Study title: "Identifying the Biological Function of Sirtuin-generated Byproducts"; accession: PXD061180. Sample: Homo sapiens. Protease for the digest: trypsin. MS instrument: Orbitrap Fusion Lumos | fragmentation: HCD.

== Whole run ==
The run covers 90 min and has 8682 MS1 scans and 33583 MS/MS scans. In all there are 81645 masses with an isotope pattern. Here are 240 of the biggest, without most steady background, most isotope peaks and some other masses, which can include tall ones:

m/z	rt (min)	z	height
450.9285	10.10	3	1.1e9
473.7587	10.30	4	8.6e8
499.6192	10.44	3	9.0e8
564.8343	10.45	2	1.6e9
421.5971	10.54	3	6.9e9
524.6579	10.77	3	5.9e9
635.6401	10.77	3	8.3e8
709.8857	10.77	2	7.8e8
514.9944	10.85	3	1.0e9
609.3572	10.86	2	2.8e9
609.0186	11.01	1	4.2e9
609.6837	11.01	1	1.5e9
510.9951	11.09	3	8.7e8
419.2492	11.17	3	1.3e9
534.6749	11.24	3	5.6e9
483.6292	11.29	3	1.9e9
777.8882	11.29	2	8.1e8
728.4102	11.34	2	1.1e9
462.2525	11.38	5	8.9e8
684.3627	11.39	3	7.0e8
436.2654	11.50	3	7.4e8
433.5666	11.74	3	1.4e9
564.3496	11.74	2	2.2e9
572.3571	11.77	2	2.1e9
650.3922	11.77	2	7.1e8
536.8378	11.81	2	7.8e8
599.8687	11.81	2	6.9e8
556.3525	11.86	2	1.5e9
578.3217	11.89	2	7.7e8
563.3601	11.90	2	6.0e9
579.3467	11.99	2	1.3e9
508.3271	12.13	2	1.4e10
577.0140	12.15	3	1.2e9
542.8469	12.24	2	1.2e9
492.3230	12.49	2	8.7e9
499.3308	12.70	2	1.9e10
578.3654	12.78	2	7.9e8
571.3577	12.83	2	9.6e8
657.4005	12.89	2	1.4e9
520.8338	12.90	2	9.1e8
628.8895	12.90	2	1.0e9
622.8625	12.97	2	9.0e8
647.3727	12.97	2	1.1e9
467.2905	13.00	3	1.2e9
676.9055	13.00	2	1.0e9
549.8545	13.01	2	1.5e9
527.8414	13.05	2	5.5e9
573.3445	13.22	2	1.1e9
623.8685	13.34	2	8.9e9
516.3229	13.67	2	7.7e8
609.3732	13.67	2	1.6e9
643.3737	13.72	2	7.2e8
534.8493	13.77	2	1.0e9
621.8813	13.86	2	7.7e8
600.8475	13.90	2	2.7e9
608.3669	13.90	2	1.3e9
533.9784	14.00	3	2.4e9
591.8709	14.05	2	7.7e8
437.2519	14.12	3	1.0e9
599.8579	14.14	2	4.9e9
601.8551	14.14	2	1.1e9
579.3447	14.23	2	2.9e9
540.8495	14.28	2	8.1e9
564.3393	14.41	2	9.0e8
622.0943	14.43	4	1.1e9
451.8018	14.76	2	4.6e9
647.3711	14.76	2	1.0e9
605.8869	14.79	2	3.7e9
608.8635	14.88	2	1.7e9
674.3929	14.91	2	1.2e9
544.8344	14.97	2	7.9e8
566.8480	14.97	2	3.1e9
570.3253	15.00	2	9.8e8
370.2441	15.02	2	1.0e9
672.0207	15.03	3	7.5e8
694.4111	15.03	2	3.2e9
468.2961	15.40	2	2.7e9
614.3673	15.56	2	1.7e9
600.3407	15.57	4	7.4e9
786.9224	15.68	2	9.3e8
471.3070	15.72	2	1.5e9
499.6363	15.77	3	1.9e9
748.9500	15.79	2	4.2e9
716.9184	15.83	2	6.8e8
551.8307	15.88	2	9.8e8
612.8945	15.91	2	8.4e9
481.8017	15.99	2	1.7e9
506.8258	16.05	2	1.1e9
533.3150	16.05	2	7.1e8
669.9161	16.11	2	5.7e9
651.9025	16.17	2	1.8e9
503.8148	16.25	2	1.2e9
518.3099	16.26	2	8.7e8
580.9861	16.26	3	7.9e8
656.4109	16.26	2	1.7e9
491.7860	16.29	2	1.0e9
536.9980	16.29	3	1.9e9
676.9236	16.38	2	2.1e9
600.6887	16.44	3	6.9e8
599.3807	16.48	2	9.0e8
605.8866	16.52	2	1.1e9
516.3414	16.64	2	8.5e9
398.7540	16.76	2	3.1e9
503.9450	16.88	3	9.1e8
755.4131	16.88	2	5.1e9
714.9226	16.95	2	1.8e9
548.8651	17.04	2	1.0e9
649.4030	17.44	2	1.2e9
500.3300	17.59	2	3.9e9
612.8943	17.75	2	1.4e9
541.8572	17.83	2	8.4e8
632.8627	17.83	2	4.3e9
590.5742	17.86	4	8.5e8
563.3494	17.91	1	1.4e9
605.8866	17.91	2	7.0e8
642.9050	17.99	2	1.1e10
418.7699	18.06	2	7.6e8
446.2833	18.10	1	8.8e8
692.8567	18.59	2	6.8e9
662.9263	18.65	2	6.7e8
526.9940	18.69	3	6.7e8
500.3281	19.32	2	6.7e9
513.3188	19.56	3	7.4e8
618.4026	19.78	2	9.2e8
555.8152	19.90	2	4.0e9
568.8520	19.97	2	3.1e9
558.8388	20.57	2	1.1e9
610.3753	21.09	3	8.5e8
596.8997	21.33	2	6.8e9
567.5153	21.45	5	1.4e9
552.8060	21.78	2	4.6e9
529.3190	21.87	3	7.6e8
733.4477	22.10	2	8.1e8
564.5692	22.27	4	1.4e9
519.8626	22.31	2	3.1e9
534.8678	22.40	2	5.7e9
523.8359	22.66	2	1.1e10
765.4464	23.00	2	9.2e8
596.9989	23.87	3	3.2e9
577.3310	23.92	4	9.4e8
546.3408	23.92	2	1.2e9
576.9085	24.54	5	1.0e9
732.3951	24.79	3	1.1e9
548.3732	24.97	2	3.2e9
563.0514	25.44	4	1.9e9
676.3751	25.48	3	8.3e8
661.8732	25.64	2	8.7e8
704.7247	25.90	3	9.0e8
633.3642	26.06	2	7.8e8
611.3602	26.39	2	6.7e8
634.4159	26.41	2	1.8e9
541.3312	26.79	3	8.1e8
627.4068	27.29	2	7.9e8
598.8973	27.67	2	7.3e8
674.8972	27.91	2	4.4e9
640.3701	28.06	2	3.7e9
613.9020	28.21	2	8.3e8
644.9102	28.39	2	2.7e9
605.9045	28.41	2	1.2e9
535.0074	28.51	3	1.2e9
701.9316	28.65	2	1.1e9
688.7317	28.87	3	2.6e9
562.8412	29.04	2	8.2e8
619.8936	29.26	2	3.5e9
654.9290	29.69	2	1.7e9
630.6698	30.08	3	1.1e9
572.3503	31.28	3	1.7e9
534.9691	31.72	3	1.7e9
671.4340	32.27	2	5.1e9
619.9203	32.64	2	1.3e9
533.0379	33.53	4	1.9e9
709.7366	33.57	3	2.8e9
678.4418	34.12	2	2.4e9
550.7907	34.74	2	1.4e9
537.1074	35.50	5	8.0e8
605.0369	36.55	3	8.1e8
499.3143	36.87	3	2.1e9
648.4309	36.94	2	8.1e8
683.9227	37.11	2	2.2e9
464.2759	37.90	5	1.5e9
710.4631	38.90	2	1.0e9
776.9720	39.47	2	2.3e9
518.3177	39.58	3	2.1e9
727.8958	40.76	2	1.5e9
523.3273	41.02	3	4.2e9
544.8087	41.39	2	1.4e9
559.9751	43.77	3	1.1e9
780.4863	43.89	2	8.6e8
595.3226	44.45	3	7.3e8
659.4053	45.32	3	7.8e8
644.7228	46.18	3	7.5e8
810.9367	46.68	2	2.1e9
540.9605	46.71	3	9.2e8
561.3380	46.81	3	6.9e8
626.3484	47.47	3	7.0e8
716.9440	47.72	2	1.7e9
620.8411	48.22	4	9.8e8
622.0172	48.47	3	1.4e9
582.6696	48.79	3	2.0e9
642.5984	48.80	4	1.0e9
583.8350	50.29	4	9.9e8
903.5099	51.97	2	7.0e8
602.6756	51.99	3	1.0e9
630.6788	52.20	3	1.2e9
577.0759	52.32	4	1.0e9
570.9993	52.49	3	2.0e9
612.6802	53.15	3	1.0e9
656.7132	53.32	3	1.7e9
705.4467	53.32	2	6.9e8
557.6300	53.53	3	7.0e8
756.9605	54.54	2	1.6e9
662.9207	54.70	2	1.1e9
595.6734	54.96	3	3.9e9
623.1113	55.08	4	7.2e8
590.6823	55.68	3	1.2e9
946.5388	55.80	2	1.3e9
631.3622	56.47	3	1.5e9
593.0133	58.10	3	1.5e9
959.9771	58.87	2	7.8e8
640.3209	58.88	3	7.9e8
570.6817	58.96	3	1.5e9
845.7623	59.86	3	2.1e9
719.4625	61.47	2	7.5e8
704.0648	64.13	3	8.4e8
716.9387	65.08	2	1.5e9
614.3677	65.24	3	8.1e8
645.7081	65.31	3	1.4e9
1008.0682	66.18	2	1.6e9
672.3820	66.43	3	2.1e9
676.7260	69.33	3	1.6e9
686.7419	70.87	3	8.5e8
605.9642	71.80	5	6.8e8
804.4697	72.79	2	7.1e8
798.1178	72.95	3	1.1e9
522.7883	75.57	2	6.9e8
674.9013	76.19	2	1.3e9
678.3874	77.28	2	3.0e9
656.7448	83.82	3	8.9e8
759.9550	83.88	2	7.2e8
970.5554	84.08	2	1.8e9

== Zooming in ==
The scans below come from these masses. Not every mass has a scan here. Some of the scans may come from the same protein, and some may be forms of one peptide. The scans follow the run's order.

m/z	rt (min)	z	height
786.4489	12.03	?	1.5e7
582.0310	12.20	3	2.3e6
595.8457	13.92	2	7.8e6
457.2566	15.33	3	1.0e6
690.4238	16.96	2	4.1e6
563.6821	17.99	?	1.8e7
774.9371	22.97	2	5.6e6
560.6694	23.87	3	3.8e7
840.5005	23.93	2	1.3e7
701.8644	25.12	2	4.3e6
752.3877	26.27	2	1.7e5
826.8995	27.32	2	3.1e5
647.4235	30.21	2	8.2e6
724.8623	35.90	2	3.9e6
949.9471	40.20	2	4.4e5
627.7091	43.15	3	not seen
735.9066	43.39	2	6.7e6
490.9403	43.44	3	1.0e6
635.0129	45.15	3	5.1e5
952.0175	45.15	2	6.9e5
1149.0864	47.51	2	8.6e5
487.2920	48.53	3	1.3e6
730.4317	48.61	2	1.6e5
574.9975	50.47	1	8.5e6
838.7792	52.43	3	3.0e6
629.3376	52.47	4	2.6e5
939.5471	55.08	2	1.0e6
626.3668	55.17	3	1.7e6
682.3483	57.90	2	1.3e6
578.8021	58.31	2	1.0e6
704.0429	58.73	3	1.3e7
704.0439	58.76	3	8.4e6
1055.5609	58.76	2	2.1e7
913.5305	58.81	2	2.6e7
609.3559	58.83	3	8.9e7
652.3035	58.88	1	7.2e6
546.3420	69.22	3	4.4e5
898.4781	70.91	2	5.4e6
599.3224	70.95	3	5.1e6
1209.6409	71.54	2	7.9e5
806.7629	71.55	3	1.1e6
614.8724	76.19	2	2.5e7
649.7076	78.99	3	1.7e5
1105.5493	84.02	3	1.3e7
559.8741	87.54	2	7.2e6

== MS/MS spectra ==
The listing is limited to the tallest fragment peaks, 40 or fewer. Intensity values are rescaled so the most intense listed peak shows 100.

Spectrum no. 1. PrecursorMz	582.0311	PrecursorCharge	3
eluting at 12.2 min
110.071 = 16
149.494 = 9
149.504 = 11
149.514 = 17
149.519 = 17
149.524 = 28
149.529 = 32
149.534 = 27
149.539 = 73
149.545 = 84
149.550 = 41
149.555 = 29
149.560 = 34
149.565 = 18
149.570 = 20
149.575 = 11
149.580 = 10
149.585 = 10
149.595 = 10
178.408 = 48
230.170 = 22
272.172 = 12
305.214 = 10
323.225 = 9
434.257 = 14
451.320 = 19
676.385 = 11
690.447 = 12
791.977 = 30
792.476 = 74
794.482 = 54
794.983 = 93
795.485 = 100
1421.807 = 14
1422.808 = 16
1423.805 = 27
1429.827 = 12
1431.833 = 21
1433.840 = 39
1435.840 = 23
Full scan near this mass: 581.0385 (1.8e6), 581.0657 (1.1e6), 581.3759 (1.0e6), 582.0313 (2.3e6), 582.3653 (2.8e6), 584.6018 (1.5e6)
Top candidate: [TMTpro]-ELEANK[TMTpro]K[TMTpro], strong, 85%
Source protein: Golgi-associated PDZ and coiled-coil motif-containing protein (GOPC, Q9HD26)
Assignments: intact tag at 305.214, b(1) at 434.257, y(1) at 451.320, b(3) at 676.385

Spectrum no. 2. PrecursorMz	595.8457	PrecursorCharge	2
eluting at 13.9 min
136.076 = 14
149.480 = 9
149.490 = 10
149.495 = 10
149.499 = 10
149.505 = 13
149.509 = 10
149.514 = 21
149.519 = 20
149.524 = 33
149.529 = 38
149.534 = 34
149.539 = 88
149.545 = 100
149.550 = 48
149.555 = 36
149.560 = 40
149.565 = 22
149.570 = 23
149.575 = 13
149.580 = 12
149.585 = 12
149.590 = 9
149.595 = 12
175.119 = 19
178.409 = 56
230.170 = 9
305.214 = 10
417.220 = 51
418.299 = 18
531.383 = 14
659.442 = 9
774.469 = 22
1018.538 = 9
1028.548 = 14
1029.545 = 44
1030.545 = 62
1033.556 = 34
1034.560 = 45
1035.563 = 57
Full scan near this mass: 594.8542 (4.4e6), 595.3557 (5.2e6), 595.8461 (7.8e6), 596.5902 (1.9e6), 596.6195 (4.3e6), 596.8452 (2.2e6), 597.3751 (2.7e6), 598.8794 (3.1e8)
Top candidate: [TMTpro]-LLQDNQR, strong, 90%
Source protein: E3 ubiquitin-protein ligase LRSAM1 (LRSAM1, Q6UWE0)
Assignments: y(1) at 175.119, intact tag at 305.214, y(3) at 417.220, b(1) at 418.299, b(2) at 531.383, b(3) at 659.442, b(4) at 774.469

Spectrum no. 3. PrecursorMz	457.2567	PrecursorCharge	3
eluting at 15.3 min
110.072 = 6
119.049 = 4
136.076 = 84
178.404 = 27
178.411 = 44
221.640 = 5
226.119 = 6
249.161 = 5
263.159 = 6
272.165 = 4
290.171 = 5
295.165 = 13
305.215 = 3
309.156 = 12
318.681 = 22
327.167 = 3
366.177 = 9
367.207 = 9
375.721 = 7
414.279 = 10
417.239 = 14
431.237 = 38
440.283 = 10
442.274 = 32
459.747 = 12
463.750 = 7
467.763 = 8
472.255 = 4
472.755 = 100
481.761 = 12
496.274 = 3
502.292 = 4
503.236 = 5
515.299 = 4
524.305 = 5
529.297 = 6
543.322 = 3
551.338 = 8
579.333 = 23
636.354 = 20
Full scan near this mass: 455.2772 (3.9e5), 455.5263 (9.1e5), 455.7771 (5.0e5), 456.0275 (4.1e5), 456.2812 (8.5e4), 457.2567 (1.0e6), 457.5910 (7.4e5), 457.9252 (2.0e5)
Top candidate: [TMTpro]-HHGPQTLYL, very strong, 99%
Source protein: Neutral alpha-glucosidase AB (GANAB, Q14697)
Assignments: imm. H at 110.072, imm. Y at 136.076, b(1)^2 at 221.640, internal PQ at 226.119, b(2)^2 at 290.171, y(2) at 295.165, intact tag at 305.215, internal PQT-H2O at 309.156, b(3)^2 at 318.681, internal PQT at 327.167, b(4)^2 at 367.207, a(1) at 414.279, b(5)^2 at 431.237, b(1) at 442.274, b(6)-H2O^2 at 472.755, b(6)^2 at 481.761, b(7)-H2O^2 at 529.297, a(2) at 551.338, b(2) at 579.333, b(3) at 636.354

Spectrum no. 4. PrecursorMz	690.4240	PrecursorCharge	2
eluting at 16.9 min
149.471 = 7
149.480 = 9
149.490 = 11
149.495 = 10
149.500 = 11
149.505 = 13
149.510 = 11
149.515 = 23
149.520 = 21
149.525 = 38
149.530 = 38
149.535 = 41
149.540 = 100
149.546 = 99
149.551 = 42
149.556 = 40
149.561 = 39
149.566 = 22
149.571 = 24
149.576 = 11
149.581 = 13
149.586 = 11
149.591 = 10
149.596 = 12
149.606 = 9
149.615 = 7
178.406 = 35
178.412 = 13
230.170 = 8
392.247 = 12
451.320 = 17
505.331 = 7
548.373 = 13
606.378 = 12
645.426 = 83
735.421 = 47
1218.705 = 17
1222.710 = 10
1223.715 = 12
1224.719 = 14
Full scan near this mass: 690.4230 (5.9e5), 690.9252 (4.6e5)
Top candidate: [TMTpro]-SLTEPPK[TMTpro], very strong, 99%
Source protein: NADH dehydrogenase [ubiquinone] flavoprotein 2, mitochondrial (NDUFV2, P19404)
Assignments: b(1) at 392.247, y(1) at 451.320, b(2) at 505.331, y(2) at 548.373, b(3) at 606.378, y(3) at 645.426, b(4) at 735.421

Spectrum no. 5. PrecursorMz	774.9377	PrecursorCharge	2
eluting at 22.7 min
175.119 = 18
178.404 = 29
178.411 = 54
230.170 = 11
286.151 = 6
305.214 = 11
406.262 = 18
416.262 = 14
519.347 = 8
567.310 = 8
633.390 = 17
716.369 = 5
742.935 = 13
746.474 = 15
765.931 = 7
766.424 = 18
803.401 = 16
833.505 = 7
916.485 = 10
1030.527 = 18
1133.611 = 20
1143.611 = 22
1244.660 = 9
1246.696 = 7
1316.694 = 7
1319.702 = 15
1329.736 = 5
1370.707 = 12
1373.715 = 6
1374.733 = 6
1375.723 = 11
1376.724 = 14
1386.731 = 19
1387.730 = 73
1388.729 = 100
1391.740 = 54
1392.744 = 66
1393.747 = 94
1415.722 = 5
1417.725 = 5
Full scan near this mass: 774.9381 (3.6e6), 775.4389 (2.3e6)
Top candidate: [TMTpro]-TLNISGNEIQR, very strong, 99%
Source protein: E3 ubiquitin-protein ligase LRSAM1 (LRSAM1, Q6UWE0)
Assignments: y(1) at 175.119, y(2)-NH3 at 286.151, intact tag at 305.214, b(1) at 406.262, y(3) at 416.262, b(2) at 519.347, b(3) at 633.390, y(6) at 716.369, b(4) at 746.474, p-H2O^2 at 765.931, p-NH3^2 at 766.424, y(7) at 803.401, b(5) at 833.505, y(8) at 916.485, y(9) at 1030.527, b(8) at 1133.611, y(10) at 1143.611, b(9) at 1246.696

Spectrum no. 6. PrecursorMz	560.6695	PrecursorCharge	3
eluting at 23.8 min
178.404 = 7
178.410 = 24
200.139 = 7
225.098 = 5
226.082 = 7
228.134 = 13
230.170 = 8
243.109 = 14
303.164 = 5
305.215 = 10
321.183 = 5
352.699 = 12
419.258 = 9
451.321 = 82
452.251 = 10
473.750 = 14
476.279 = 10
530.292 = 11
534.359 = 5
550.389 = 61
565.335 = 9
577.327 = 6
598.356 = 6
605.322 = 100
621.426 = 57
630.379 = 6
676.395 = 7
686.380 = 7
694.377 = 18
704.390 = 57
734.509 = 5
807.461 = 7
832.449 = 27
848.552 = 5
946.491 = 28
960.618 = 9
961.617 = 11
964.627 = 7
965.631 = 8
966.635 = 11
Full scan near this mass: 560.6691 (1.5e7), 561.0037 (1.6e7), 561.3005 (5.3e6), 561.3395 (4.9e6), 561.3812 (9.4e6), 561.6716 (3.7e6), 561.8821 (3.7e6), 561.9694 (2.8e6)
Top candidate: [TMTpro]-NGEVQNLAVK[TMTpro], very strong, 99%
Source protein: Cullin-associated NEDD8-dissociated protein 1 (CAND1, Q86VP6) (or a close relative)
Assignments: internal VQ-CO at 200.139, internal VQ at 228.134, internal QN at 243.109, intact tag at 305.215, b(1) at 419.258, y(1) at 451.321, b(2) at 476.279, y(2) at 550.389, a(3) at 577.327, b(3) at 605.322, y(3) at 621.426, a(4) at 676.395, b(4)-H2O at 686.380, b(4) at 704.390, y(4) at 734.509, b(5) at 832.449, y(5) at 848.552, b(6) at 946.491

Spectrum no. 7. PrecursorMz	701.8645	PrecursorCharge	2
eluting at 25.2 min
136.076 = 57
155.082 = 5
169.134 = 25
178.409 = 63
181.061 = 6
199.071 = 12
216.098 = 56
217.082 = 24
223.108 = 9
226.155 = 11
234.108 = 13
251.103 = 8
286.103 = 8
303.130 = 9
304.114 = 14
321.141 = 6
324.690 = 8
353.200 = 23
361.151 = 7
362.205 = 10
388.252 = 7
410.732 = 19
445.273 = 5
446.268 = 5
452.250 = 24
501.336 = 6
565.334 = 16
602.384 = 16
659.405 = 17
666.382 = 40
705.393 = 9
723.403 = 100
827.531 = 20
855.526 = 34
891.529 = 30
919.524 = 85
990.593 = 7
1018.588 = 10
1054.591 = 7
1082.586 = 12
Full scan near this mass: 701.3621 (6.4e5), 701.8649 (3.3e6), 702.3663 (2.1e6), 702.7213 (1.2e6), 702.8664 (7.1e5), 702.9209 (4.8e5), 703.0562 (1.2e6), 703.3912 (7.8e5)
Top candidate: [TMTpro]-M[Oxidation]LTGPVYSQS, very strong, 99%
Source protein: Cullin-associated NEDD8-dissociated protein 1 (CAND1, Q86VP6)
Assignments: imm. Y at 136.076, internal GP at 155.082, y(2)-H2O at 216.098, y(2)-NH3 at 217.082, internal YS-CO at 223.108, y(2) at 234.108, internal YS at 251.103, y(3)-H2O at 303.130, y(3)-NH3 at 304.114, y(3) at 321.141, b(1) at 452.250, b(2)-CH4SO at 501.336, b(2) at 565.334, b(3)-CH4SO at 602.384, b(4)-CH4SO at 659.405, b(3) at 666.382, b(4)-H2O at 705.393, b(4) at 723.403, b(6)-CH4SO at 855.526, a(6) at 891.529, b(6) at 919.524, b(7)-CH4SO at 1018.588, a(7) at 1054.591, b(7) at 1082.586

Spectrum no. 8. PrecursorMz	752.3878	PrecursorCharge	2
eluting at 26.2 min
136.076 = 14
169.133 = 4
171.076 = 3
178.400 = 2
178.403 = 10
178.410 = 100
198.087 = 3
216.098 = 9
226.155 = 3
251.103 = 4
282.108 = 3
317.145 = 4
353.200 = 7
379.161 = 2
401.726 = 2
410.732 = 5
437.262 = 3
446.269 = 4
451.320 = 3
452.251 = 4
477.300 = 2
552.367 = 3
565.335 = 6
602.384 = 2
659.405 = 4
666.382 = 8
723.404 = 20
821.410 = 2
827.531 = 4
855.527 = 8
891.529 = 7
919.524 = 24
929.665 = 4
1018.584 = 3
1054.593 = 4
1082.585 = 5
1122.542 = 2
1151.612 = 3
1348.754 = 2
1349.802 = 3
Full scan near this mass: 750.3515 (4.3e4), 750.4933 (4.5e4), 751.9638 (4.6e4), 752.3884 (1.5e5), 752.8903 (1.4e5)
Relative to scan 7, this peptide measures about 101.05 Da heavier. The peaks in common include scan 7's b(1), b(2), b(3), b(4), b(6) and b(7).
Top candidate: [TMTpro]-M[Oxidation]LTGPVYSQST, very strong, 99%
Source protein: Cullin-associated NEDD8-dissociated protein 1 (CAND1, Q86VP6)
Assignments: imm. Y at 136.076, y(3)-H2O at 317.145, internal YSQ at 379.161, b(1) at 452.251, b(2) at 565.335, b(3)-CH4SO at 602.384, b(4)-CH4SO at 659.405, b(3) at 666.382, b(4) at 723.404, b(6)-CH4SO at 855.527, a(6) at 891.529, b(6) at 919.524, b(7)-CH4SO at 1018.584, a(7) at 1054.593, b(7) at 1082.585, b(8)-H2O at 1151.612

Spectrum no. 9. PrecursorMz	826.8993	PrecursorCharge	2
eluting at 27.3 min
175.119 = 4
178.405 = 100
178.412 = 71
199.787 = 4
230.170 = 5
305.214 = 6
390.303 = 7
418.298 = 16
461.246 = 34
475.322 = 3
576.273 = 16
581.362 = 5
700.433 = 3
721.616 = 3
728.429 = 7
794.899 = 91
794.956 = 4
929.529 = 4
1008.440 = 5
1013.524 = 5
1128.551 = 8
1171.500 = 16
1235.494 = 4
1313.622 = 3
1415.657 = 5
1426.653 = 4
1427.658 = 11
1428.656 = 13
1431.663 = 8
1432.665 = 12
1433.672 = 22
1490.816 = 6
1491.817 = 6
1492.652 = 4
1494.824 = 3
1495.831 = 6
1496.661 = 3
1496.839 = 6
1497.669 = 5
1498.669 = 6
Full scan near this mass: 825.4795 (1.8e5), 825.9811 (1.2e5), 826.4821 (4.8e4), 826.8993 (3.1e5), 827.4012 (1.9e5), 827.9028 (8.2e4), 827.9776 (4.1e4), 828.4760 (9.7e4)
Top candidate: [TMTpro]-LYFSM[Oxidation]DDGQTR, very strong, 99%
Source protein: Growth factor receptor-bound protein 7 (GRB7, Q14451)
Assignments: y(1) at 175.119, intact tag at 305.214, a(1) at 390.303, b(1) at 418.298, y(4) at 461.246, y(5) at 576.273, b(2) at 581.362, a(3) at 700.433, b(3) at 728.429, p-CH4SO^2 at 794.899, y(9)-CH4SO at 1008.440, b(6)-CH4SO at 1013.524, b(7)-CH4SO at 1128.551, y(10)-CH4SO at 1171.500, y(10) at 1235.494

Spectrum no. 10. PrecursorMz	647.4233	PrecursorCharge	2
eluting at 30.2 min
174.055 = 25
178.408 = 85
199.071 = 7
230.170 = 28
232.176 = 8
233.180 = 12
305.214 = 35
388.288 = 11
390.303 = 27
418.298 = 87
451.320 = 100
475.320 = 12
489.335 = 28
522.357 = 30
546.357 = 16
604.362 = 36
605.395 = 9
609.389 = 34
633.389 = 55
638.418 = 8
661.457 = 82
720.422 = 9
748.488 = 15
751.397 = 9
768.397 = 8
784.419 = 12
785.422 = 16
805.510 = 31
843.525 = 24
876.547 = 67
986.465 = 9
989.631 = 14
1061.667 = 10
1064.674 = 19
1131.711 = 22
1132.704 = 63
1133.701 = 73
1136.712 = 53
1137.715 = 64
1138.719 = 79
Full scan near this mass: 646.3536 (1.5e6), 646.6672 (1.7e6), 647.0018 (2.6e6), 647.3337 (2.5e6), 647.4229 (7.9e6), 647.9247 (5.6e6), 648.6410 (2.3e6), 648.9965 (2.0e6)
Top candidate: [TMTpro]-IAGSPLK[TMTpro], very strong, 98%
Source protein: Cullin-associated NEDD8-dissociated protein 1 (CAND1, Q86VP6)
Assignments: intact tag at 305.214, a(1) at 390.303, b(1) at 418.298, y(1) at 451.320, b(2) at 489.335, b(3) at 546.357, a(4) at 605.395, b(4) at 633.389, p-H2O^2 at 638.418, y(3) at 661.457, y(4) at 748.488, y(5) at 805.510, b(6) at 843.525, y(6) at 876.547

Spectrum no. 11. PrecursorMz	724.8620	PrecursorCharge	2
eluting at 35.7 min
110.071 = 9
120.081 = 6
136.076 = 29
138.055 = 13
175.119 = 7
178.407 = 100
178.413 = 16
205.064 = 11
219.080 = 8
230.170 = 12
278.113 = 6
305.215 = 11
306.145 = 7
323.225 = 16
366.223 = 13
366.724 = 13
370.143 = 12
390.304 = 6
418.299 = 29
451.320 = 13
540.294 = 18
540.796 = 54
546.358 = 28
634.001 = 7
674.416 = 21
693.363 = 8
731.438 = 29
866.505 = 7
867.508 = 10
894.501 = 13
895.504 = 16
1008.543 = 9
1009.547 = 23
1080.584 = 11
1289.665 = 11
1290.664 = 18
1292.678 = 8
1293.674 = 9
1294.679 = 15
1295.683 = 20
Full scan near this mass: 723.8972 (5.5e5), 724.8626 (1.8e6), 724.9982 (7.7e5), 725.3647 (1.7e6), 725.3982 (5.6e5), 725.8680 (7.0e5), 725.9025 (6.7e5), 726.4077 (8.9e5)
Top candidate: [TMTpro]-LQQGYNAM[Oxidation]GF, very strong, 99%
Source protein: Palmitoyl-protein thioesterase 1 (PPT1, P50897)
Assignments: imm. F at 120.081, imm. Y at 136.076, intact tag at 305.215, y(3)-CH4SO at 306.145, y(3) at 370.143, a(1) at 390.304, b(1) at 418.299, b(2) at 546.358, b(3) at 674.416, b(4) at 731.438, a(5) at 866.505, b(5) at 894.501, b(6) at 1008.543

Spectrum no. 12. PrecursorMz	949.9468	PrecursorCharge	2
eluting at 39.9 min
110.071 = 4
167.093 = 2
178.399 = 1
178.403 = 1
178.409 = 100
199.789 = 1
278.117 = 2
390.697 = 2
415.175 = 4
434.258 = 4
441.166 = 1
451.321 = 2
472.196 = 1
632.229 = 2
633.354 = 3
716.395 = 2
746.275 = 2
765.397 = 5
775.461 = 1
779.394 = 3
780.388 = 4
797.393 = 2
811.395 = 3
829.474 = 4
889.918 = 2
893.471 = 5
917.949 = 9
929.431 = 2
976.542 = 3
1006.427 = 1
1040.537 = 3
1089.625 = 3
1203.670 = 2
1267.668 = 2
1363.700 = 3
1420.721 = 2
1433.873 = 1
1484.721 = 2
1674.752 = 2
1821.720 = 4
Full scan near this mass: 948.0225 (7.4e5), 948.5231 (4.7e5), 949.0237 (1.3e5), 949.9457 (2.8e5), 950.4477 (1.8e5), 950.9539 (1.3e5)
Top candidate: [TMTpro]-EAQM[Oxidation]IFLNC[Carbamidomethyl]GHVC[Carbamidomethyl], very strong, 99%
Source protein: E3 ubiquitin-protein ligase LRSAM1 (LRSAM1, Q6UWE0)
Assignments: imm. H at 110.071, y(2) at 278.117, y(3) at 415.175, b(1) at 434.258, y(4) at 472.196, y(5) at 632.229, b(3) at 633.354, b(4)-CH4SO at 716.395, y(6) at 746.275, b(4) at 780.388, b(11)^2 at 811.395, b(5)-CH4SO at 829.474, b(5) at 893.471, p-CH4SO^2 at 917.949, b(6)-CH4SO at 976.542, y(8) at 1006.427, b(6) at 1040.537, b(7)-CH4SO at 1089.625, b(8)-CH4SO at 1203.670, b(8) at 1267.668, b(9)-CH4SO at 1363.700, b(10)-CH4SO at 1420.721, b(10) at 1484.721

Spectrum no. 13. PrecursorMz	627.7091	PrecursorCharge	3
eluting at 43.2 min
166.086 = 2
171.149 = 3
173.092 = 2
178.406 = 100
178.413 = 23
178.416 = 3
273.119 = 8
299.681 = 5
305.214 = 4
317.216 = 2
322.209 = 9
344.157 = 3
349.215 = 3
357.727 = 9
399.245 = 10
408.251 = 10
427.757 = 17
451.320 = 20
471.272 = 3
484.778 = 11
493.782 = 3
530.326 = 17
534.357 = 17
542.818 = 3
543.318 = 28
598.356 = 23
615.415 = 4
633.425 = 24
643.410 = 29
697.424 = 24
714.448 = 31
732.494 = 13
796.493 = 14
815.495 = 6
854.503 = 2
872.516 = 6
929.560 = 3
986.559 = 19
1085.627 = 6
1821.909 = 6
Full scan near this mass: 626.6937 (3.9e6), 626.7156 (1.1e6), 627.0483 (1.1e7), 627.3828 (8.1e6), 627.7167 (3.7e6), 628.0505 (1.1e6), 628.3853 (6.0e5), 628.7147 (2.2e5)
Top candidate: [TMTpro]-GPALATGNVVVM[Oxidation]K[TMTpro], very strong, 99%
Source protein: Aldehyde dehydrogenase, mitochondrial (ALDH2, P05091)
Assignments: internal TGN at 273.119, y(2)^2 at 299.681, intact tag at 305.214, y(3)-CH4SO^2 at 317.216, internal ATGN at 344.157, y(3)^2 at 349.215, y(1) at 451.320, b(3) at 530.326, y(2)-CH4SO at 534.357, y(2) at 598.356, a(4) at 615.415, y(3)-CH4SO at 633.425, b(4) at 643.410, y(3) at 697.424, b(5) at 714.448, y(4)-CH4SO at 732.494, y(4) at 796.493, b(6) at 815.495, b(7)-H2O at 854.503, b(7) at 872.516, b(8) at 986.559, b(9) at 1085.627

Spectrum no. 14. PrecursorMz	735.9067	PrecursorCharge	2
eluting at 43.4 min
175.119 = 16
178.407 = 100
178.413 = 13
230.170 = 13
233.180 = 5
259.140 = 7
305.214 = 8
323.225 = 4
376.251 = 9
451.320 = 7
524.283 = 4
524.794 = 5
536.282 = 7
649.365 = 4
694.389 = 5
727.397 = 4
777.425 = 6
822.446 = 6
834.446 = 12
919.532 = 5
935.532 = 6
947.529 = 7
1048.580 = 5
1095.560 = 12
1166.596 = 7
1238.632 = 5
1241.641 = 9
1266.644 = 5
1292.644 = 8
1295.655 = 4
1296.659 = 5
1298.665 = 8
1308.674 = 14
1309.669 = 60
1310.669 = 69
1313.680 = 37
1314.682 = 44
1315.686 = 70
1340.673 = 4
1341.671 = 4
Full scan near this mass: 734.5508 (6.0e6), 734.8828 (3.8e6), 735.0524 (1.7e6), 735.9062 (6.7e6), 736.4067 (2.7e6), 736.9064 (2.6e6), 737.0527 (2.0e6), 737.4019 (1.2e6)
Top candidate: [TMTpro]-AC[Carbamidomethyl]LQGITFTR, very strong, 99%
Source protein: WD repeat-containing protein WRAP73 (WRAP73, Q9P2S5)
Assignments: y(1) at 175.119, y(2)-NH3 at 259.140, intact tag at 305.214, b(1) at 376.251, y(4) at 524.283, b(2) at 536.282, b(3) at 649.365, y(6) at 694.389, p-NH3^2 at 727.397, b(4) at 777.425, y(7) at 822.446, b(5) at 834.446, a(6) at 919.532, y(8) at 935.532, b(6) at 947.529, b(7) at 1048.580, y(9) at 1095.560

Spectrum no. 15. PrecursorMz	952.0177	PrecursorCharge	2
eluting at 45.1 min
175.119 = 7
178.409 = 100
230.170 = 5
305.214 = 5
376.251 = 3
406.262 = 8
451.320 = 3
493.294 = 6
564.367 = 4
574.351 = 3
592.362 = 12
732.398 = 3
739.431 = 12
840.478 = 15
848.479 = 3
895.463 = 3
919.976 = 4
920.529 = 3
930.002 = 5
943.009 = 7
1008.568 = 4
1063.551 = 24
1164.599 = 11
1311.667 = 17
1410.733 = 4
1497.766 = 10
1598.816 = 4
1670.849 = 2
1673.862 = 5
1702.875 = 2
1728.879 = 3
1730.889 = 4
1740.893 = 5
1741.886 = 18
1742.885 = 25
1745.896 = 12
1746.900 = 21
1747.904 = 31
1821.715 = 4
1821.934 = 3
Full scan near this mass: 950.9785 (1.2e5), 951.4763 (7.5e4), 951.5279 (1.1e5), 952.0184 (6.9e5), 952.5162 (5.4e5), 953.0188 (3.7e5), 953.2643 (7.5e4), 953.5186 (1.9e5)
Top candidate: [TMTpro]-TSVFTPAYGSVTNVR, very strong, 99%
Source protein: Ras association domain-containing protein 2 (RASSF2, P50749) (or a close relative)
Assignments: y(1) at 175.119, intact tag at 305.214, b(1) at 406.262, b(2) at 493.294, a(3) at 564.367, b(3)-H2O at 574.351, b(3) at 592.362, y(7) at 732.398, b(4) at 739.431, b(5) at 840.478, y(8) at 895.463, p-H2O^2 at 943.009, b(7) at 1008.568, y(10) at 1063.551, y(11) at 1164.599, y(12) at 1311.667, y(13) at 1410.733, y(14) at 1497.766

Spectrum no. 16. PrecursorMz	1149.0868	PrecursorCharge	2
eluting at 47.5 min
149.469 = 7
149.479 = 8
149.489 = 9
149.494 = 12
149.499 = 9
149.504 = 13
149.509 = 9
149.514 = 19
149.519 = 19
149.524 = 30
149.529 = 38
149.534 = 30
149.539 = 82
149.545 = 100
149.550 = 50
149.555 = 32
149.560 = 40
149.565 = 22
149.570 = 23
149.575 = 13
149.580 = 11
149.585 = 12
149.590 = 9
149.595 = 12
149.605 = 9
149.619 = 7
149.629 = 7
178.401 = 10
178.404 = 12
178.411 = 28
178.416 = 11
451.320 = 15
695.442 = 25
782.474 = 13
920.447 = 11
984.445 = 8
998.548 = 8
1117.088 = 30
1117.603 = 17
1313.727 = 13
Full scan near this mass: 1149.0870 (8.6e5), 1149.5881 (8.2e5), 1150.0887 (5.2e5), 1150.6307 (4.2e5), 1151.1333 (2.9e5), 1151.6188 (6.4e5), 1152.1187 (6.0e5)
Top candidate: [TMTpro]-GISC[Carbamidomethyl]M[Oxidation]N[Deamidated]TTLSESPFK[TMTpro], moderate, 80%
Source protein: Inorganic pyrophosphatase (PPA1, Q15181), if the peptide is right
Assignments: y(1) at 451.320, y(3) at 695.442, y(4) at 782.474, b(6)-CH4SO at 920.447, b(6) at 984.445, y(6) at 998.548, p-CH4SO^2 at 1117.088, y(9) at 1313.727

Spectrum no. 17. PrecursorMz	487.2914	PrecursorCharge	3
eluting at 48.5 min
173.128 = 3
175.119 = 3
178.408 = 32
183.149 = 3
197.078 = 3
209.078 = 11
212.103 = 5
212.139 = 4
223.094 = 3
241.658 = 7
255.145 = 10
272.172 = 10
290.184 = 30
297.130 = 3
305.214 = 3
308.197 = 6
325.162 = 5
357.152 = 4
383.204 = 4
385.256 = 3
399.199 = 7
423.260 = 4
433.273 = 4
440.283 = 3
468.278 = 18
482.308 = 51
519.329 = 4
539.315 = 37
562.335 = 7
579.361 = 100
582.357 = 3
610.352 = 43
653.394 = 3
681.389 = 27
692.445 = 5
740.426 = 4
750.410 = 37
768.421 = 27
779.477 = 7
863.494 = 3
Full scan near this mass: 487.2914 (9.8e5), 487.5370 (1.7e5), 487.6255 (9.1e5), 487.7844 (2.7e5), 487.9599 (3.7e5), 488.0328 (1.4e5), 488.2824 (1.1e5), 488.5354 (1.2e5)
Top candidate: [TMTpro]-YAAASLPPLPR, very strong, 99%
Source protein: HCLS1-binding protein 3 (HS1BP3, Q53T59)
Assignments: y(1) at 175.119, y(4)^2 at 241.658, y(2)-NH3 at 255.145, y(2) at 272.172, y(5)^2 at 290.184, intact tag at 305.214, internal LPP at 308.197, y(3) at 385.256, a(1) at 440.283, b(1) at 468.278, y(4) at 482.308, b(2) at 539.315, y(5)-NH3 at 562.335, y(5) at 579.361, a(3) at 582.357, b(3) at 610.352, a(4) at 653.394, b(4) at 681.389, y(6) at 692.445, a(5) at 740.426, b(5)-H2O at 750.410, b(5) at 768.421, y(7) at 779.477, b(6)-H2O at 863.494

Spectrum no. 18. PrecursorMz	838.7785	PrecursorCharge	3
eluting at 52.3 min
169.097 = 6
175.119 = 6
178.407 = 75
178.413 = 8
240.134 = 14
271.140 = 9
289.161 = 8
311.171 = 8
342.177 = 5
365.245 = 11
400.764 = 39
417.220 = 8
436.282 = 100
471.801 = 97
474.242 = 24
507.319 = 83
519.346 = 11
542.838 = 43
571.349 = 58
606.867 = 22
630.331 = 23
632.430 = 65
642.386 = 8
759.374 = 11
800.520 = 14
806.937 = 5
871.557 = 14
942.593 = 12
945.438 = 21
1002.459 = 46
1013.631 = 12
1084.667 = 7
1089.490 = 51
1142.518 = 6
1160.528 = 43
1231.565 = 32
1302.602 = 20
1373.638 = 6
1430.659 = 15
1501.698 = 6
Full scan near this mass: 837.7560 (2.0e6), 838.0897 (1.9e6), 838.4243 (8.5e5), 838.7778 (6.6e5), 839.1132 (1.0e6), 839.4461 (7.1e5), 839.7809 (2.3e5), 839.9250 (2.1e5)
Top candidate: [TMTpro]-TLLPAAAAAGAAAASGGEEGVGGAGGR, very strong, 99%
Source protein: Exocyst complex component 8 (EXOC8, Q8IYI6)
Assignments: internal PA at 169.097, y(1) at 175.119, internal PAA at 240.134, internal AAAG at 271.140, y(3) at 289.161, internal PAAA at 311.171, y(5) at 417.220, y(6) at 474.242, b(2) at 519.346, y(8) at 630.331, b(3) at 632.430, y(9) at 759.374, b(5) at 800.520, b(6) at 871.557, b(7) at 942.593, y(11) at 945.438, y(12) at 1002.459, b(8) at 1013.631, b(9) at 1084.667, y(13) at 1089.490, y(14)-H2O at 1142.518, y(14) at 1160.528, y(15) at 1231.565, y(16) at 1302.602, y(17) at 1373.638, y(18) at 1430.659, y(19) at 1501.698

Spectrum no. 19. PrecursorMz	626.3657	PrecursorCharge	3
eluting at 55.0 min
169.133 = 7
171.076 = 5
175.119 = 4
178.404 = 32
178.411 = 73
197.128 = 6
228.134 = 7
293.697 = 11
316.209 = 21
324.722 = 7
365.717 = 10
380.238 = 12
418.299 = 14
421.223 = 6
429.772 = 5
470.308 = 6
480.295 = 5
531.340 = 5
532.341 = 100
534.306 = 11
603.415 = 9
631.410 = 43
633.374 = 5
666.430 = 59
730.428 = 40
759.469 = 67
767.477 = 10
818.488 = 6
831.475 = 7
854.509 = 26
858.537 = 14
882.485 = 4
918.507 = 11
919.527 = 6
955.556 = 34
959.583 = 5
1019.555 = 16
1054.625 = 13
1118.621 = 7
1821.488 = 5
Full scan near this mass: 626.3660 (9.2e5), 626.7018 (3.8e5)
Top candidate: [TMTpro]-LNVQVTSTPVIVM[Oxidation]R, very strong, 99%
Source protein: PAS domain-containing serine/threonine-protein kinase (PASK, Q96RG2)
Assignments: internal PV-CO at 169.133, y(1) at 175.119, internal PV at 197.128, internal VQ at 228.134, y(6)^2 at 365.717, b(1) at 418.299, y(3) at 421.223, y(4)-CH4SO at 470.308, b(2) at 532.341, y(4) at 534.306, a(3) at 603.415, b(3) at 631.410, y(5) at 633.374, y(6)-CH4SO at 666.430, y(6) at 730.428, b(4) at 759.469, y(7)-CH4SO at 767.477, y(7) at 831.475, y(8)-CH4SO at 854.509, b(5) at 858.537, y(8) at 918.507, y(9)-CH4SO at 955.556, b(6) at 959.583, y(9) at 1019.555, y(10)-CH4SO at 1054.625, y(10) at 1118.621

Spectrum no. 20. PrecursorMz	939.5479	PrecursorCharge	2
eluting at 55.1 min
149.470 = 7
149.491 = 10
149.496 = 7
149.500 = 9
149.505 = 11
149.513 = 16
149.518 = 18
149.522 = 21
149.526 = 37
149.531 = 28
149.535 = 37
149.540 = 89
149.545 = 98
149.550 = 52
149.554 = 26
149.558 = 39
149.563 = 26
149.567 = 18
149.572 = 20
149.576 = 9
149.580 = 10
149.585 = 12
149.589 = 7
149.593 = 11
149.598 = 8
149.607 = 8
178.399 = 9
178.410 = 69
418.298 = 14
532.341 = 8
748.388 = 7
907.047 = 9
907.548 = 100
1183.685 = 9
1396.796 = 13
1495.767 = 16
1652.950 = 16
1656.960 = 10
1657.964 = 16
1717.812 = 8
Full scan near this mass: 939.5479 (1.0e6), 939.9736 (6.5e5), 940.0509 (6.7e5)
Top candidate: not identified

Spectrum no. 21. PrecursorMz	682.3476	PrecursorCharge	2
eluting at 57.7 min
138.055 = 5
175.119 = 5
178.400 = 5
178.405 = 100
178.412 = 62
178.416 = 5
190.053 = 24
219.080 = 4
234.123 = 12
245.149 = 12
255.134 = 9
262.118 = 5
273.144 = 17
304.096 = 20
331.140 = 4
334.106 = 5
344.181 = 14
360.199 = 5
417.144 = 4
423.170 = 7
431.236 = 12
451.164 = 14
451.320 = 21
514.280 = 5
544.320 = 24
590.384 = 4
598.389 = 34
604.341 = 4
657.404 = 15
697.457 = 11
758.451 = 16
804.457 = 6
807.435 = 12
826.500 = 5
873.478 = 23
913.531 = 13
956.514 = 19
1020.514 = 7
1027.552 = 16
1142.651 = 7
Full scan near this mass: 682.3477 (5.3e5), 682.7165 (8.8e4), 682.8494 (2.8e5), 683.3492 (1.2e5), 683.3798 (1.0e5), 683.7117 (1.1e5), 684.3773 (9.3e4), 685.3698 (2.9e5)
Top candidate: [Acetyl]-M[Oxidation]NFSEVFK[TMTpro], very strong, 99%
Source protein: WD repeat-containing protein WRAP73 (WRAP73, Q9P2S5)
Assignments: b(1) at 190.053, b(2) at 304.096, a(3) at 423.170, b(3) at 451.164, y(1) at 451.320, y(2) at 598.389, y(3) at 697.457, y(4) at 826.500, y(5) at 913.531

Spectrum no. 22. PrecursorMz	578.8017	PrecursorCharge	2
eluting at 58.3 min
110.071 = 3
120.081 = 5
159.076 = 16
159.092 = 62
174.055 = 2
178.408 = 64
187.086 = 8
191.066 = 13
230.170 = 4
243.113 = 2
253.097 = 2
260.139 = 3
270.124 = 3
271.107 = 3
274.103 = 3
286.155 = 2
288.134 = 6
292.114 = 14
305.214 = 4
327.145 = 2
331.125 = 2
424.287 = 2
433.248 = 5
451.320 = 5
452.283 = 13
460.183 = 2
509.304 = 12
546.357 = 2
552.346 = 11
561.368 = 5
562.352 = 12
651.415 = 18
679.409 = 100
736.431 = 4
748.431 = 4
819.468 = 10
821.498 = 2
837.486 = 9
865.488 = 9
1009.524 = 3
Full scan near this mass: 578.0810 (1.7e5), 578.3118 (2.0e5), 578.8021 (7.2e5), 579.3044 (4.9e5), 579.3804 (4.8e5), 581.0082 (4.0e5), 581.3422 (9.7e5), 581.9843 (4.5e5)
Top candidate: [TMTpro]-FGAVWTGD, very strong, 98%
Source protein: Neutral alpha-glucosidase AB (GANAB, Q14697)
Assignments: imm. F at 120.081, internal TG at 159.076, imm. W at 159.092, y(2) at 191.066, internal WT-CO at 260.139, internal WT-H2O at 270.124, y(3)-H2O at 274.103, internal VW at 286.155, internal WT at 288.134, y(3) at 292.114, intact tag at 305.214, a(1) at 424.287, b(1) at 452.283, y(4)-H2O at 460.183, b(2) at 509.304, a(3) at 552.346, a(4) at 651.415, b(4) at 679.409, b(5) at 865.488

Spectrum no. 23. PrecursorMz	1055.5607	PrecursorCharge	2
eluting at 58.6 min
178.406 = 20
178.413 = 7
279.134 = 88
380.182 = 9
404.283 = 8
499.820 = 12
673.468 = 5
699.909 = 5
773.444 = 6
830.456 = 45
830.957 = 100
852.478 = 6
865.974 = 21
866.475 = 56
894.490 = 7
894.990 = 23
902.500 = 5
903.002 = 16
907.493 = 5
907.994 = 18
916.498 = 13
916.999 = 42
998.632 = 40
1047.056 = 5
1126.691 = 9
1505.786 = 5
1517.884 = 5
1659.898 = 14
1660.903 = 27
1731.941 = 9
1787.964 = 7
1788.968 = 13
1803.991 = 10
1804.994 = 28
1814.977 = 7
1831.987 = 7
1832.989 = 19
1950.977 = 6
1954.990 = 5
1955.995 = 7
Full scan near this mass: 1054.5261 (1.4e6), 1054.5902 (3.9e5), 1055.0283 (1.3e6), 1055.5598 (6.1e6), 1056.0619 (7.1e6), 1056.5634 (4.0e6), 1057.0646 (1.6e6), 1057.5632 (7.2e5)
Top candidate: [TMTpro]-VIRPLDQPSSFDATPY, strong, 90%
Source protein: Cullin-associated NEDD8-dissociated protein 1 (CAND1, Q86VP6)
Assignments: y(2) at 279.134, y(3) at 380.182, b(1) at 404.283, b(3) at 673.468, b(12)^2 at 830.456, b(13)^2 at 865.974, b(14)-H2O^2 at 907.493, b(14)^2 at 916.498, b(6) at 998.632, p-NH3^2 at 1047.056, b(7) at 1126.691, b(12) at 1659.898, b(12) iso1 at 1660.903, a(14) at 1803.991, b(14) at 1831.987

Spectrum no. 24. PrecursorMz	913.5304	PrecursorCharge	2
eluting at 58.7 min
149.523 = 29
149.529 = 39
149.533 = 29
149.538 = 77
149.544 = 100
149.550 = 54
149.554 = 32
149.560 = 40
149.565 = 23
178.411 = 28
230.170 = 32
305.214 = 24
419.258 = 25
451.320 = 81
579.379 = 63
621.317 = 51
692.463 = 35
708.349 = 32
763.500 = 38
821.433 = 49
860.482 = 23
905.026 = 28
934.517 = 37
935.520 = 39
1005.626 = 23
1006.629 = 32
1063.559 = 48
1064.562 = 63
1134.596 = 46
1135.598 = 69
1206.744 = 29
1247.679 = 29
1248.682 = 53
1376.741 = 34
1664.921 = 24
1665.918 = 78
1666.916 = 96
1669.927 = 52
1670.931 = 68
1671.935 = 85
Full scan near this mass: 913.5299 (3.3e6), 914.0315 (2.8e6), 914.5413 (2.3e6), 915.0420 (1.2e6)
Top candidate: [TMTpro]-NSDSILEAIQK[TMTpro], very strong, 99%
Source protein: NADH dehydrogenase [ubiquinone] flavoprotein 2, mitochondrial (NDUFV2, P19404)
Assignments: intact tag at 305.214, b(1) at 419.258, y(1) at 451.320, y(2) at 579.379, b(3) at 621.317, y(3) at 692.463, b(4) at 708.349, y(4) at 763.500, b(5) at 821.433, b(6) at 934.517, b(6) iso1 at 935.520, y(6) at 1005.626, b(7) at 1063.559, b(7) iso1 at 1064.562, b(8) at 1134.596, b(9) at 1247.679

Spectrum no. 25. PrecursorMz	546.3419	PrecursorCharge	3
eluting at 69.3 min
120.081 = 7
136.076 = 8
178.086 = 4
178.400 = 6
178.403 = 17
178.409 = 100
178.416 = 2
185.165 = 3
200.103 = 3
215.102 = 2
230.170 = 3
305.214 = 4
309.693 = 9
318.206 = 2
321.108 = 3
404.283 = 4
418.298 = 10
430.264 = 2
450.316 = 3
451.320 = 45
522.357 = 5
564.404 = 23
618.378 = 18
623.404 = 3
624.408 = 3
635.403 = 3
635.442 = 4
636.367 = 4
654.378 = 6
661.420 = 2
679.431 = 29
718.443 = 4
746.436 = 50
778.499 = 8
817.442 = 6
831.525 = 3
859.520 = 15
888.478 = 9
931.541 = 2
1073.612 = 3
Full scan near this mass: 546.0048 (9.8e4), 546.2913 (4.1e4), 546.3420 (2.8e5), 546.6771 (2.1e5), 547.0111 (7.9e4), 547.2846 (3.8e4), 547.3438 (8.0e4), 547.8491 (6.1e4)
Top candidate: [TMTpro]-LEAQLVDLK[TMTpro], very strong, 99%
Source protein: Golgi-associated PDZ and coiled-coil motif-containing protein (GOPC, Q9HD26)
Assignments: internal AQ at 200.103, internal VD at 215.102, intact tag at 305.214, b(1) at 418.298, y(1) at 451.320, y(2) at 564.404, b(3) at 618.378, y(3)-H2O at 661.420, y(3) at 679.431, a(4) at 718.443, b(4) at 746.436, y(4) at 778.499, a(5) at 831.525, b(5) at 859.520, b(7) at 1073.612

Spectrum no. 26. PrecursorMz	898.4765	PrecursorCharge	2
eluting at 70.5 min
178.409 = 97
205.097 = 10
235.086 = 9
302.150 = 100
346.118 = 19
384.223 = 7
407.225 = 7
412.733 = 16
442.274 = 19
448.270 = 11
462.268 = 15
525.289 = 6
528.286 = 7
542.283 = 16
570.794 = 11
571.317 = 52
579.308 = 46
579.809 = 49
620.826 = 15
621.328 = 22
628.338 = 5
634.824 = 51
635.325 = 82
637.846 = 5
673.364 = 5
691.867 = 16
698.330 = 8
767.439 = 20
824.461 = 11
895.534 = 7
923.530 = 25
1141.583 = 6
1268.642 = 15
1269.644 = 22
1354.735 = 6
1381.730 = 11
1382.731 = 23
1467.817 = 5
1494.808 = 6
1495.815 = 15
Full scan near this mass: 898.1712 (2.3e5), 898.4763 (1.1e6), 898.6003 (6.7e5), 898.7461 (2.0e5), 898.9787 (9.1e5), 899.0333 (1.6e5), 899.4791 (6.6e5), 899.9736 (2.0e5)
Top candidate: [TMTpro]-HEPVGVC[Carbamidomethyl]GQIIPW, very strong, 99%
Source protein: Aldehyde dehydrogenase, mitochondrial (ALDH2, P05091) (or a close relative)
Assignments: y(1) at 205.097, y(2) at 302.150, internal C[Carbamidomethyl]GQ at 346.118, b(1) at 442.274, b(6)^2 at 462.268, b(7)^2 at 542.283, b(8)^2 at 570.794, b(2) at 571.317, b(9)^2 at 634.824, b(4) at 767.439, b(5) at 824.461, a(6) at 895.534, b(6) at 923.530, b(9) at 1268.642, b(9) iso1 at 1269.644, b(10) at 1381.730, b(11) at 1494.808

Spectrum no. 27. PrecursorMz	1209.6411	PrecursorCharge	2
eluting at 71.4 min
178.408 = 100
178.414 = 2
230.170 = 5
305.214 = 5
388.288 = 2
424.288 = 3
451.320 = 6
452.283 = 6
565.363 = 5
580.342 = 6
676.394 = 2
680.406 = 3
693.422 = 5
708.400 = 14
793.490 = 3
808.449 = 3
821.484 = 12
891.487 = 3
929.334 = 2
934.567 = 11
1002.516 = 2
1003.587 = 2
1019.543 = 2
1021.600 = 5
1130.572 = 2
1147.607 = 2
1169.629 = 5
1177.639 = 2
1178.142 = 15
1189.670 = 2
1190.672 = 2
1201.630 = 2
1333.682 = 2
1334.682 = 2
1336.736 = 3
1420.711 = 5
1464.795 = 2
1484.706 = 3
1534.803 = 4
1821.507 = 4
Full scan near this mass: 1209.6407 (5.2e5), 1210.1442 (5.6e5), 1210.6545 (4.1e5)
Top candidate: [TMTpro]-FQQILSWQQM[Oxidation]DQNK[TMTpro], very strong, 99%
Source protein: E3 ubiquitin-protein ligase LRSAM1 (LRSAM1, Q6UWE0)
Assignments: intact tag at 305.214, a(1) at 424.288, y(1) at 451.320, b(1) at 452.283, y(2) at 565.363, b(2) at 580.342, y(3)-NH3 at 676.394, a(3) at 680.406, y(3) at 693.422, b(3) at 708.400, a(4) at 793.490, y(4) at 808.449, b(4) at 821.484, y(5)-CH4SO at 891.487, b(5) at 934.567, b(6)-H2O at 1003.587, y(6)-CH4SO at 1019.543, b(6) at 1021.600, y(7)-CH4SO at 1147.607, p-CH4SO^2 at 1177.639, b(7)-H2O at 1189.670, b(7)-H2O iso1 at 1190.672, y(8)-CH4SO at 1333.682, y(8)-CH4SO iso1 at 1334.682, y(9)-CH4SO at 1420.711, y(9) at 1484.706

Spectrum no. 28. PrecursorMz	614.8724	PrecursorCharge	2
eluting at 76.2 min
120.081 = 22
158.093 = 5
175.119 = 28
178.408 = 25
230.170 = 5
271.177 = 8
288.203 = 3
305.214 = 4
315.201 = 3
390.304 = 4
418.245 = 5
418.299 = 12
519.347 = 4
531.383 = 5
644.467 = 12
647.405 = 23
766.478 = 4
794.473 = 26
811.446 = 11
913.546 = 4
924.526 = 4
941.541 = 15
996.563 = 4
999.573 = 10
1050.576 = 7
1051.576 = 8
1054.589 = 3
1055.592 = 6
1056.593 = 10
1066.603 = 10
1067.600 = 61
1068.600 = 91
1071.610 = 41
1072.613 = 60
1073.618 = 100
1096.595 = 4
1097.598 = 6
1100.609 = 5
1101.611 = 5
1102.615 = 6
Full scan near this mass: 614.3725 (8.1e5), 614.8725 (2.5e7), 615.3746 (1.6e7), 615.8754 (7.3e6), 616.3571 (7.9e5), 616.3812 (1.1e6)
Top candidate: [TMTpro]-LTQFFLR, very strong, 98%
Source protein: PAS domain-containing serine/threonine-protein kinase (PASK, Q96RG2)
Assignments: imm. F at 120.081, y(1)-NH3 at 158.093, y(1) at 175.119, y(2)-NH3 at 271.177, y(2) at 288.203, intact tag at 305.214, a(1) at 390.304, y(3)-NH3 at 418.245, b(1) at 418.299, b(2) at 519.347, b(3) at 647.405, a(4) at 766.478, b(4) at 794.473, y(6) at 811.446, a(5) at 913.546, b(5) at 941.541

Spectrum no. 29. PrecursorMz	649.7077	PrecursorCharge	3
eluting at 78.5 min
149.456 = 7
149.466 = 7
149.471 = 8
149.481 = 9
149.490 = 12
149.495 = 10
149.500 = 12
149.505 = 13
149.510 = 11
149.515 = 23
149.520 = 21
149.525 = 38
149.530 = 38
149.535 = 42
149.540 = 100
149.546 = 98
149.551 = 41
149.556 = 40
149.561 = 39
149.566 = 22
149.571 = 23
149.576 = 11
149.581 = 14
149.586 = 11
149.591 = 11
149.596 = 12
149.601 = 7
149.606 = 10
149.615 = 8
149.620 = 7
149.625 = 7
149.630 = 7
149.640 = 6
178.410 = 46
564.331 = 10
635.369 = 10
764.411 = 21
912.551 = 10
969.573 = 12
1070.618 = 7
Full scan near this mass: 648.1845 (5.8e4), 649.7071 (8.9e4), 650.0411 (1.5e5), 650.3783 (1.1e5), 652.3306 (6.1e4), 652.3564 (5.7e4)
Top candidate: [TMTpro]-STAAELTGPSLVEVLR, strong, 85%
Source protein: PAS domain-containing serine/threonine-protein kinase (PASK, Q96RG2)
Assignments: b(3) at 564.331, b(4) at 635.369, b(5) at 764.411, y(8) at 912.551, y(9) at 969.573, y(10) at 1070.618

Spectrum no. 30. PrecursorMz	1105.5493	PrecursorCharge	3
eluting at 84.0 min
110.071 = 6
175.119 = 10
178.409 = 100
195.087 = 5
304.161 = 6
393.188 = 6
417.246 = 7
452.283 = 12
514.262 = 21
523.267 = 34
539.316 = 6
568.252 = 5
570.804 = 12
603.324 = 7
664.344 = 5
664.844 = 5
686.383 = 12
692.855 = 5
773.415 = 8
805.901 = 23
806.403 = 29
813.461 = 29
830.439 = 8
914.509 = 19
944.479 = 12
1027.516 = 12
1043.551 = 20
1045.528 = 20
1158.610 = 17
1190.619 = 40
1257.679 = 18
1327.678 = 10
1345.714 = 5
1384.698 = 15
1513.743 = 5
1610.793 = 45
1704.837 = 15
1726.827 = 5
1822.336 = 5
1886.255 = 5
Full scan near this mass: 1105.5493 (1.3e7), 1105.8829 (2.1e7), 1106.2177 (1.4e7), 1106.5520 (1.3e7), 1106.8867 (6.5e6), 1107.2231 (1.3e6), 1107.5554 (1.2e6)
Top candidate: [TMTpro]-FSFSGNTLVSSSADPEGHFETPIWIER, very strong, 99%
Source protein: Neutral alpha-glucosidase AB (GANAB, Q14697)
Assignments: imm. H at 110.071, y(1) at 175.119, internal GH at 195.087, y(2) at 304.161, y(3) at 417.246, b(1) at 452.283, b(2) at 539.316, internal PEGHF at 568.252, y(4) at 603.324, y(10)^2 at 664.344, y(10)^2 iso1 at 664.844, b(3) at 686.383, y(11)^2 at 692.855, b(4) at 773.415, y(13)^2 at 805.901, y(13)^2 iso1 at 806.403, y(6) at 813.461, b(5) at 830.439, y(7) at 914.509, b(6) at 944.479, b(7)-H2O at 1027.516, y(8) at 1043.551, b(7) at 1045.528, b(8) at 1158.610, y(9) at 1190.619, b(9) at 1257.679, y(10) at 1327.678, y(11) at 1384.698, y(12) at 1513.743, y(13) at 1610.793, b(14) at 1704.837

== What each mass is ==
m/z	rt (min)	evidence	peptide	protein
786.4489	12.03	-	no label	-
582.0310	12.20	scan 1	[TMTpro]-ELEANK[TMTpro]K[TMTpro]	GOPC
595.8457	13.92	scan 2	[TMTpro]-LLQDNQR	LRSAM1
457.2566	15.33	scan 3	[TMTpro]-HHGPQTLYL	GANAB
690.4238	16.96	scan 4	[TMTpro]-SLTEPPK[TMTpro]	NDUFV2
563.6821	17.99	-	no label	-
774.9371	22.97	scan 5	[TMTpro]-TLNISGNEIQR	LRSAM1
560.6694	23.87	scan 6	[TMTpro]-NGEVQNLAVK[TMTpro]	CAND1 (or a close relative)
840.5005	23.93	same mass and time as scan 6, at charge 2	[TMTpro]-NGEVQNLAVK[TMTpro]	CAND1 (or a close relative)
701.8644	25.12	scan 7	[TMTpro]-M[Oxidation]LTGPVYSQS	CAND1
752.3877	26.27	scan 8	[TMTpro]-M[Oxidation]LTGPVYSQST	CAND1
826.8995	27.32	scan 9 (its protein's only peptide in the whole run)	[TMTpro]-LYFSM[Oxidation]DDGQTR	GRB7 (rests on one peptide)
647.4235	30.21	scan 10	[TMTpro]-IAGSPLK[TMTpro]	CAND1
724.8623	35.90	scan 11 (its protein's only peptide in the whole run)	[TMTpro]-LQQGYNAM[Oxidation]GF	PPT1 (rests on one peptide)
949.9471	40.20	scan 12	[TMTpro]-EAQM[Oxidation]IFLNC[Carbamidomethyl]GHVC[Carbamidomethyl]	LRSAM1
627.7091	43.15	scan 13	[TMTpro]-GPALATGNVVVM[Oxidation]K[TMTpro]	ALDH2
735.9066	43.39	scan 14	[TMTpro]-AC[Carbamidomethyl]LQGITFTR	WRAP73
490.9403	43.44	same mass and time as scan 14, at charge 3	[TMTpro]-AC[Carbamidomethyl]LQGITFTR	WRAP73
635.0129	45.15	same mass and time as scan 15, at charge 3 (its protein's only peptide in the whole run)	[TMTpro]-TSVFTPAYGSVTNVR	RASSF2 (or a close relative) (rests on one peptide)
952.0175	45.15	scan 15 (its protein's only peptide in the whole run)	[TMTpro]-TSVFTPAYGSVTNVR	RASSF2 (or a close relative) (rests on one peptide)
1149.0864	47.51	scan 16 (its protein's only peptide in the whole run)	[TMTpro]-GISC[Carbamidomethyl]M[Oxidation]N[Deamidated]TTLSESPFK[TMTpro] (uncertain)	PPA1, if the peptide is right (rests on one peptide)
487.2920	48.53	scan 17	[TMTpro]-YAAASLPPLPR	HS1BP3
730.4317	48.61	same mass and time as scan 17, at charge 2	[TMTpro]-YAAASLPPLPR	HS1BP3
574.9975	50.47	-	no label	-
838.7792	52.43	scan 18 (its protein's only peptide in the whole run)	[TMTpro]-TLLPAAAAAGAAAASGGEEGVGGAGGR	EXOC8 (rests on one peptide)
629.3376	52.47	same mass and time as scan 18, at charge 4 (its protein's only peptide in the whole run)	[TMTpro]-TLLPAAAAAGAAAASGGEEGVGGAGGR	EXOC8 (rests on one peptide)
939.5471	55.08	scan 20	no label	-
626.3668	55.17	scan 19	[TMTpro]-LNVQVTSTPVIVM[Oxidation]R	PASK
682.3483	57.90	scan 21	[Acetyl]-M[Oxidation]NFSEVFK[TMTpro]	WRAP73
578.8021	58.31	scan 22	[TMTpro]-FGAVWTGD	GANAB
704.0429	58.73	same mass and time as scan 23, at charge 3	[TMTpro]-VIRPLDQPSSFDATPY	CAND1
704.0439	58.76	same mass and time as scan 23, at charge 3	[TMTpro]-VIRPLDQPSSFDATPY	CAND1
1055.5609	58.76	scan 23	[TMTpro]-VIRPLDQPSSFDATPY	CAND1
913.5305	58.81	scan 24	[TMTpro]-NSDSILEAIQK[TMTpro]	NDUFV2
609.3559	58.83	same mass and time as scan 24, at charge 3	[TMTpro]-NSDSILEAIQK[TMTpro]	NDUFV2
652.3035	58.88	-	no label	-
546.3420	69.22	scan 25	[TMTpro]-LEAQLVDLK[TMTpro]	GOPC
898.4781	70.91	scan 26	[TMTpro]-HEPVGVC[Carbamidomethyl]GQIIPW	ALDH2 (or a close relative)
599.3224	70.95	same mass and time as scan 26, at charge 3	[TMTpro]-HEPVGVC[Carbamidomethyl]GQIIPW	ALDH2 (or a close relative)
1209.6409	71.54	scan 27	[TMTpro]-FQQILSWQQM[Oxidation]DQNK[TMTpro]	LRSAM1
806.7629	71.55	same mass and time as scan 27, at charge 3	[TMTpro]-FQQILSWQQM[Oxidation]DQNK[TMTpro]	LRSAM1
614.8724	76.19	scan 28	[TMTpro]-LTQFFLR	PASK
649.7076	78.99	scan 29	[TMTpro]-STAAELTGPSLVEVLR	PASK
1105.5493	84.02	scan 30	[TMTpro]-FSFSGNTLVSSSADPEGHFETPIWIER	GANAB
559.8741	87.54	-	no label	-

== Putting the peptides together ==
- Scans 1 and 25: 2 peptides of Golgi-associated PDZ and coiled-coil motif-containing protein (GOPC, Q9HD26). These scans cover residues 94-102 and 161-167 of its 462 residues.
- Scans 2, 5, 12 and 27: 4 peptides of E3 ubiquitin-protein ligase LRSAM1 (LRSAM1, Q6UWE0). These scans cover residues 154-164, 342-348, 428-441 and 682-694 of its 723 residues.
- Scans 3, 22 and 30: 3 peptides of Neutral alpha-glucosidase AB (GANAB, Q14697). These scans cover residues 611-618, 785-793 and 865-891 of its 944 residues.
- Scans 4 and 24: 2 peptides of NADH dehydrogenase [ubiquinone] flavoprotein 2, mitochondrial (NDUFV2, P19404). These scans cover residues 144-154 and 233-239 of its 249 residues.
- Scans 6, 7, 8, 10 and 23: 5 peptides of Cullin-associated NEDD8-dissociated protein 1 (CAND1, Q86VP6). These scans cover residues 61-70, 549-564, 635-641 and 778-788 of its 1230 residues. 1 of the peptides could also come from a close relative.
- Scans 13 and 26: 2 peptides of Aldehyde dehydrogenase, mitochondrial (ALDH2, P05091). These scans cover residues 173-185 and 197-209 of its 517 residues. 1 of the peptides could also come from a close relative.
- Scans 14 and 21: 2 peptides of WD repeat-containing protein WRAP73 (WRAP73, Q9P2S5). These scans cover residues 1-8 and 134-143 of its 460 residues.
- Scans 19, 28 and 29: 3 peptides of PAS domain-containing serine/threonine-protein kinase (PASK, Q96RG2). These scans cover residues 167-173, 867-880 and 956-971 of its 1323 residues.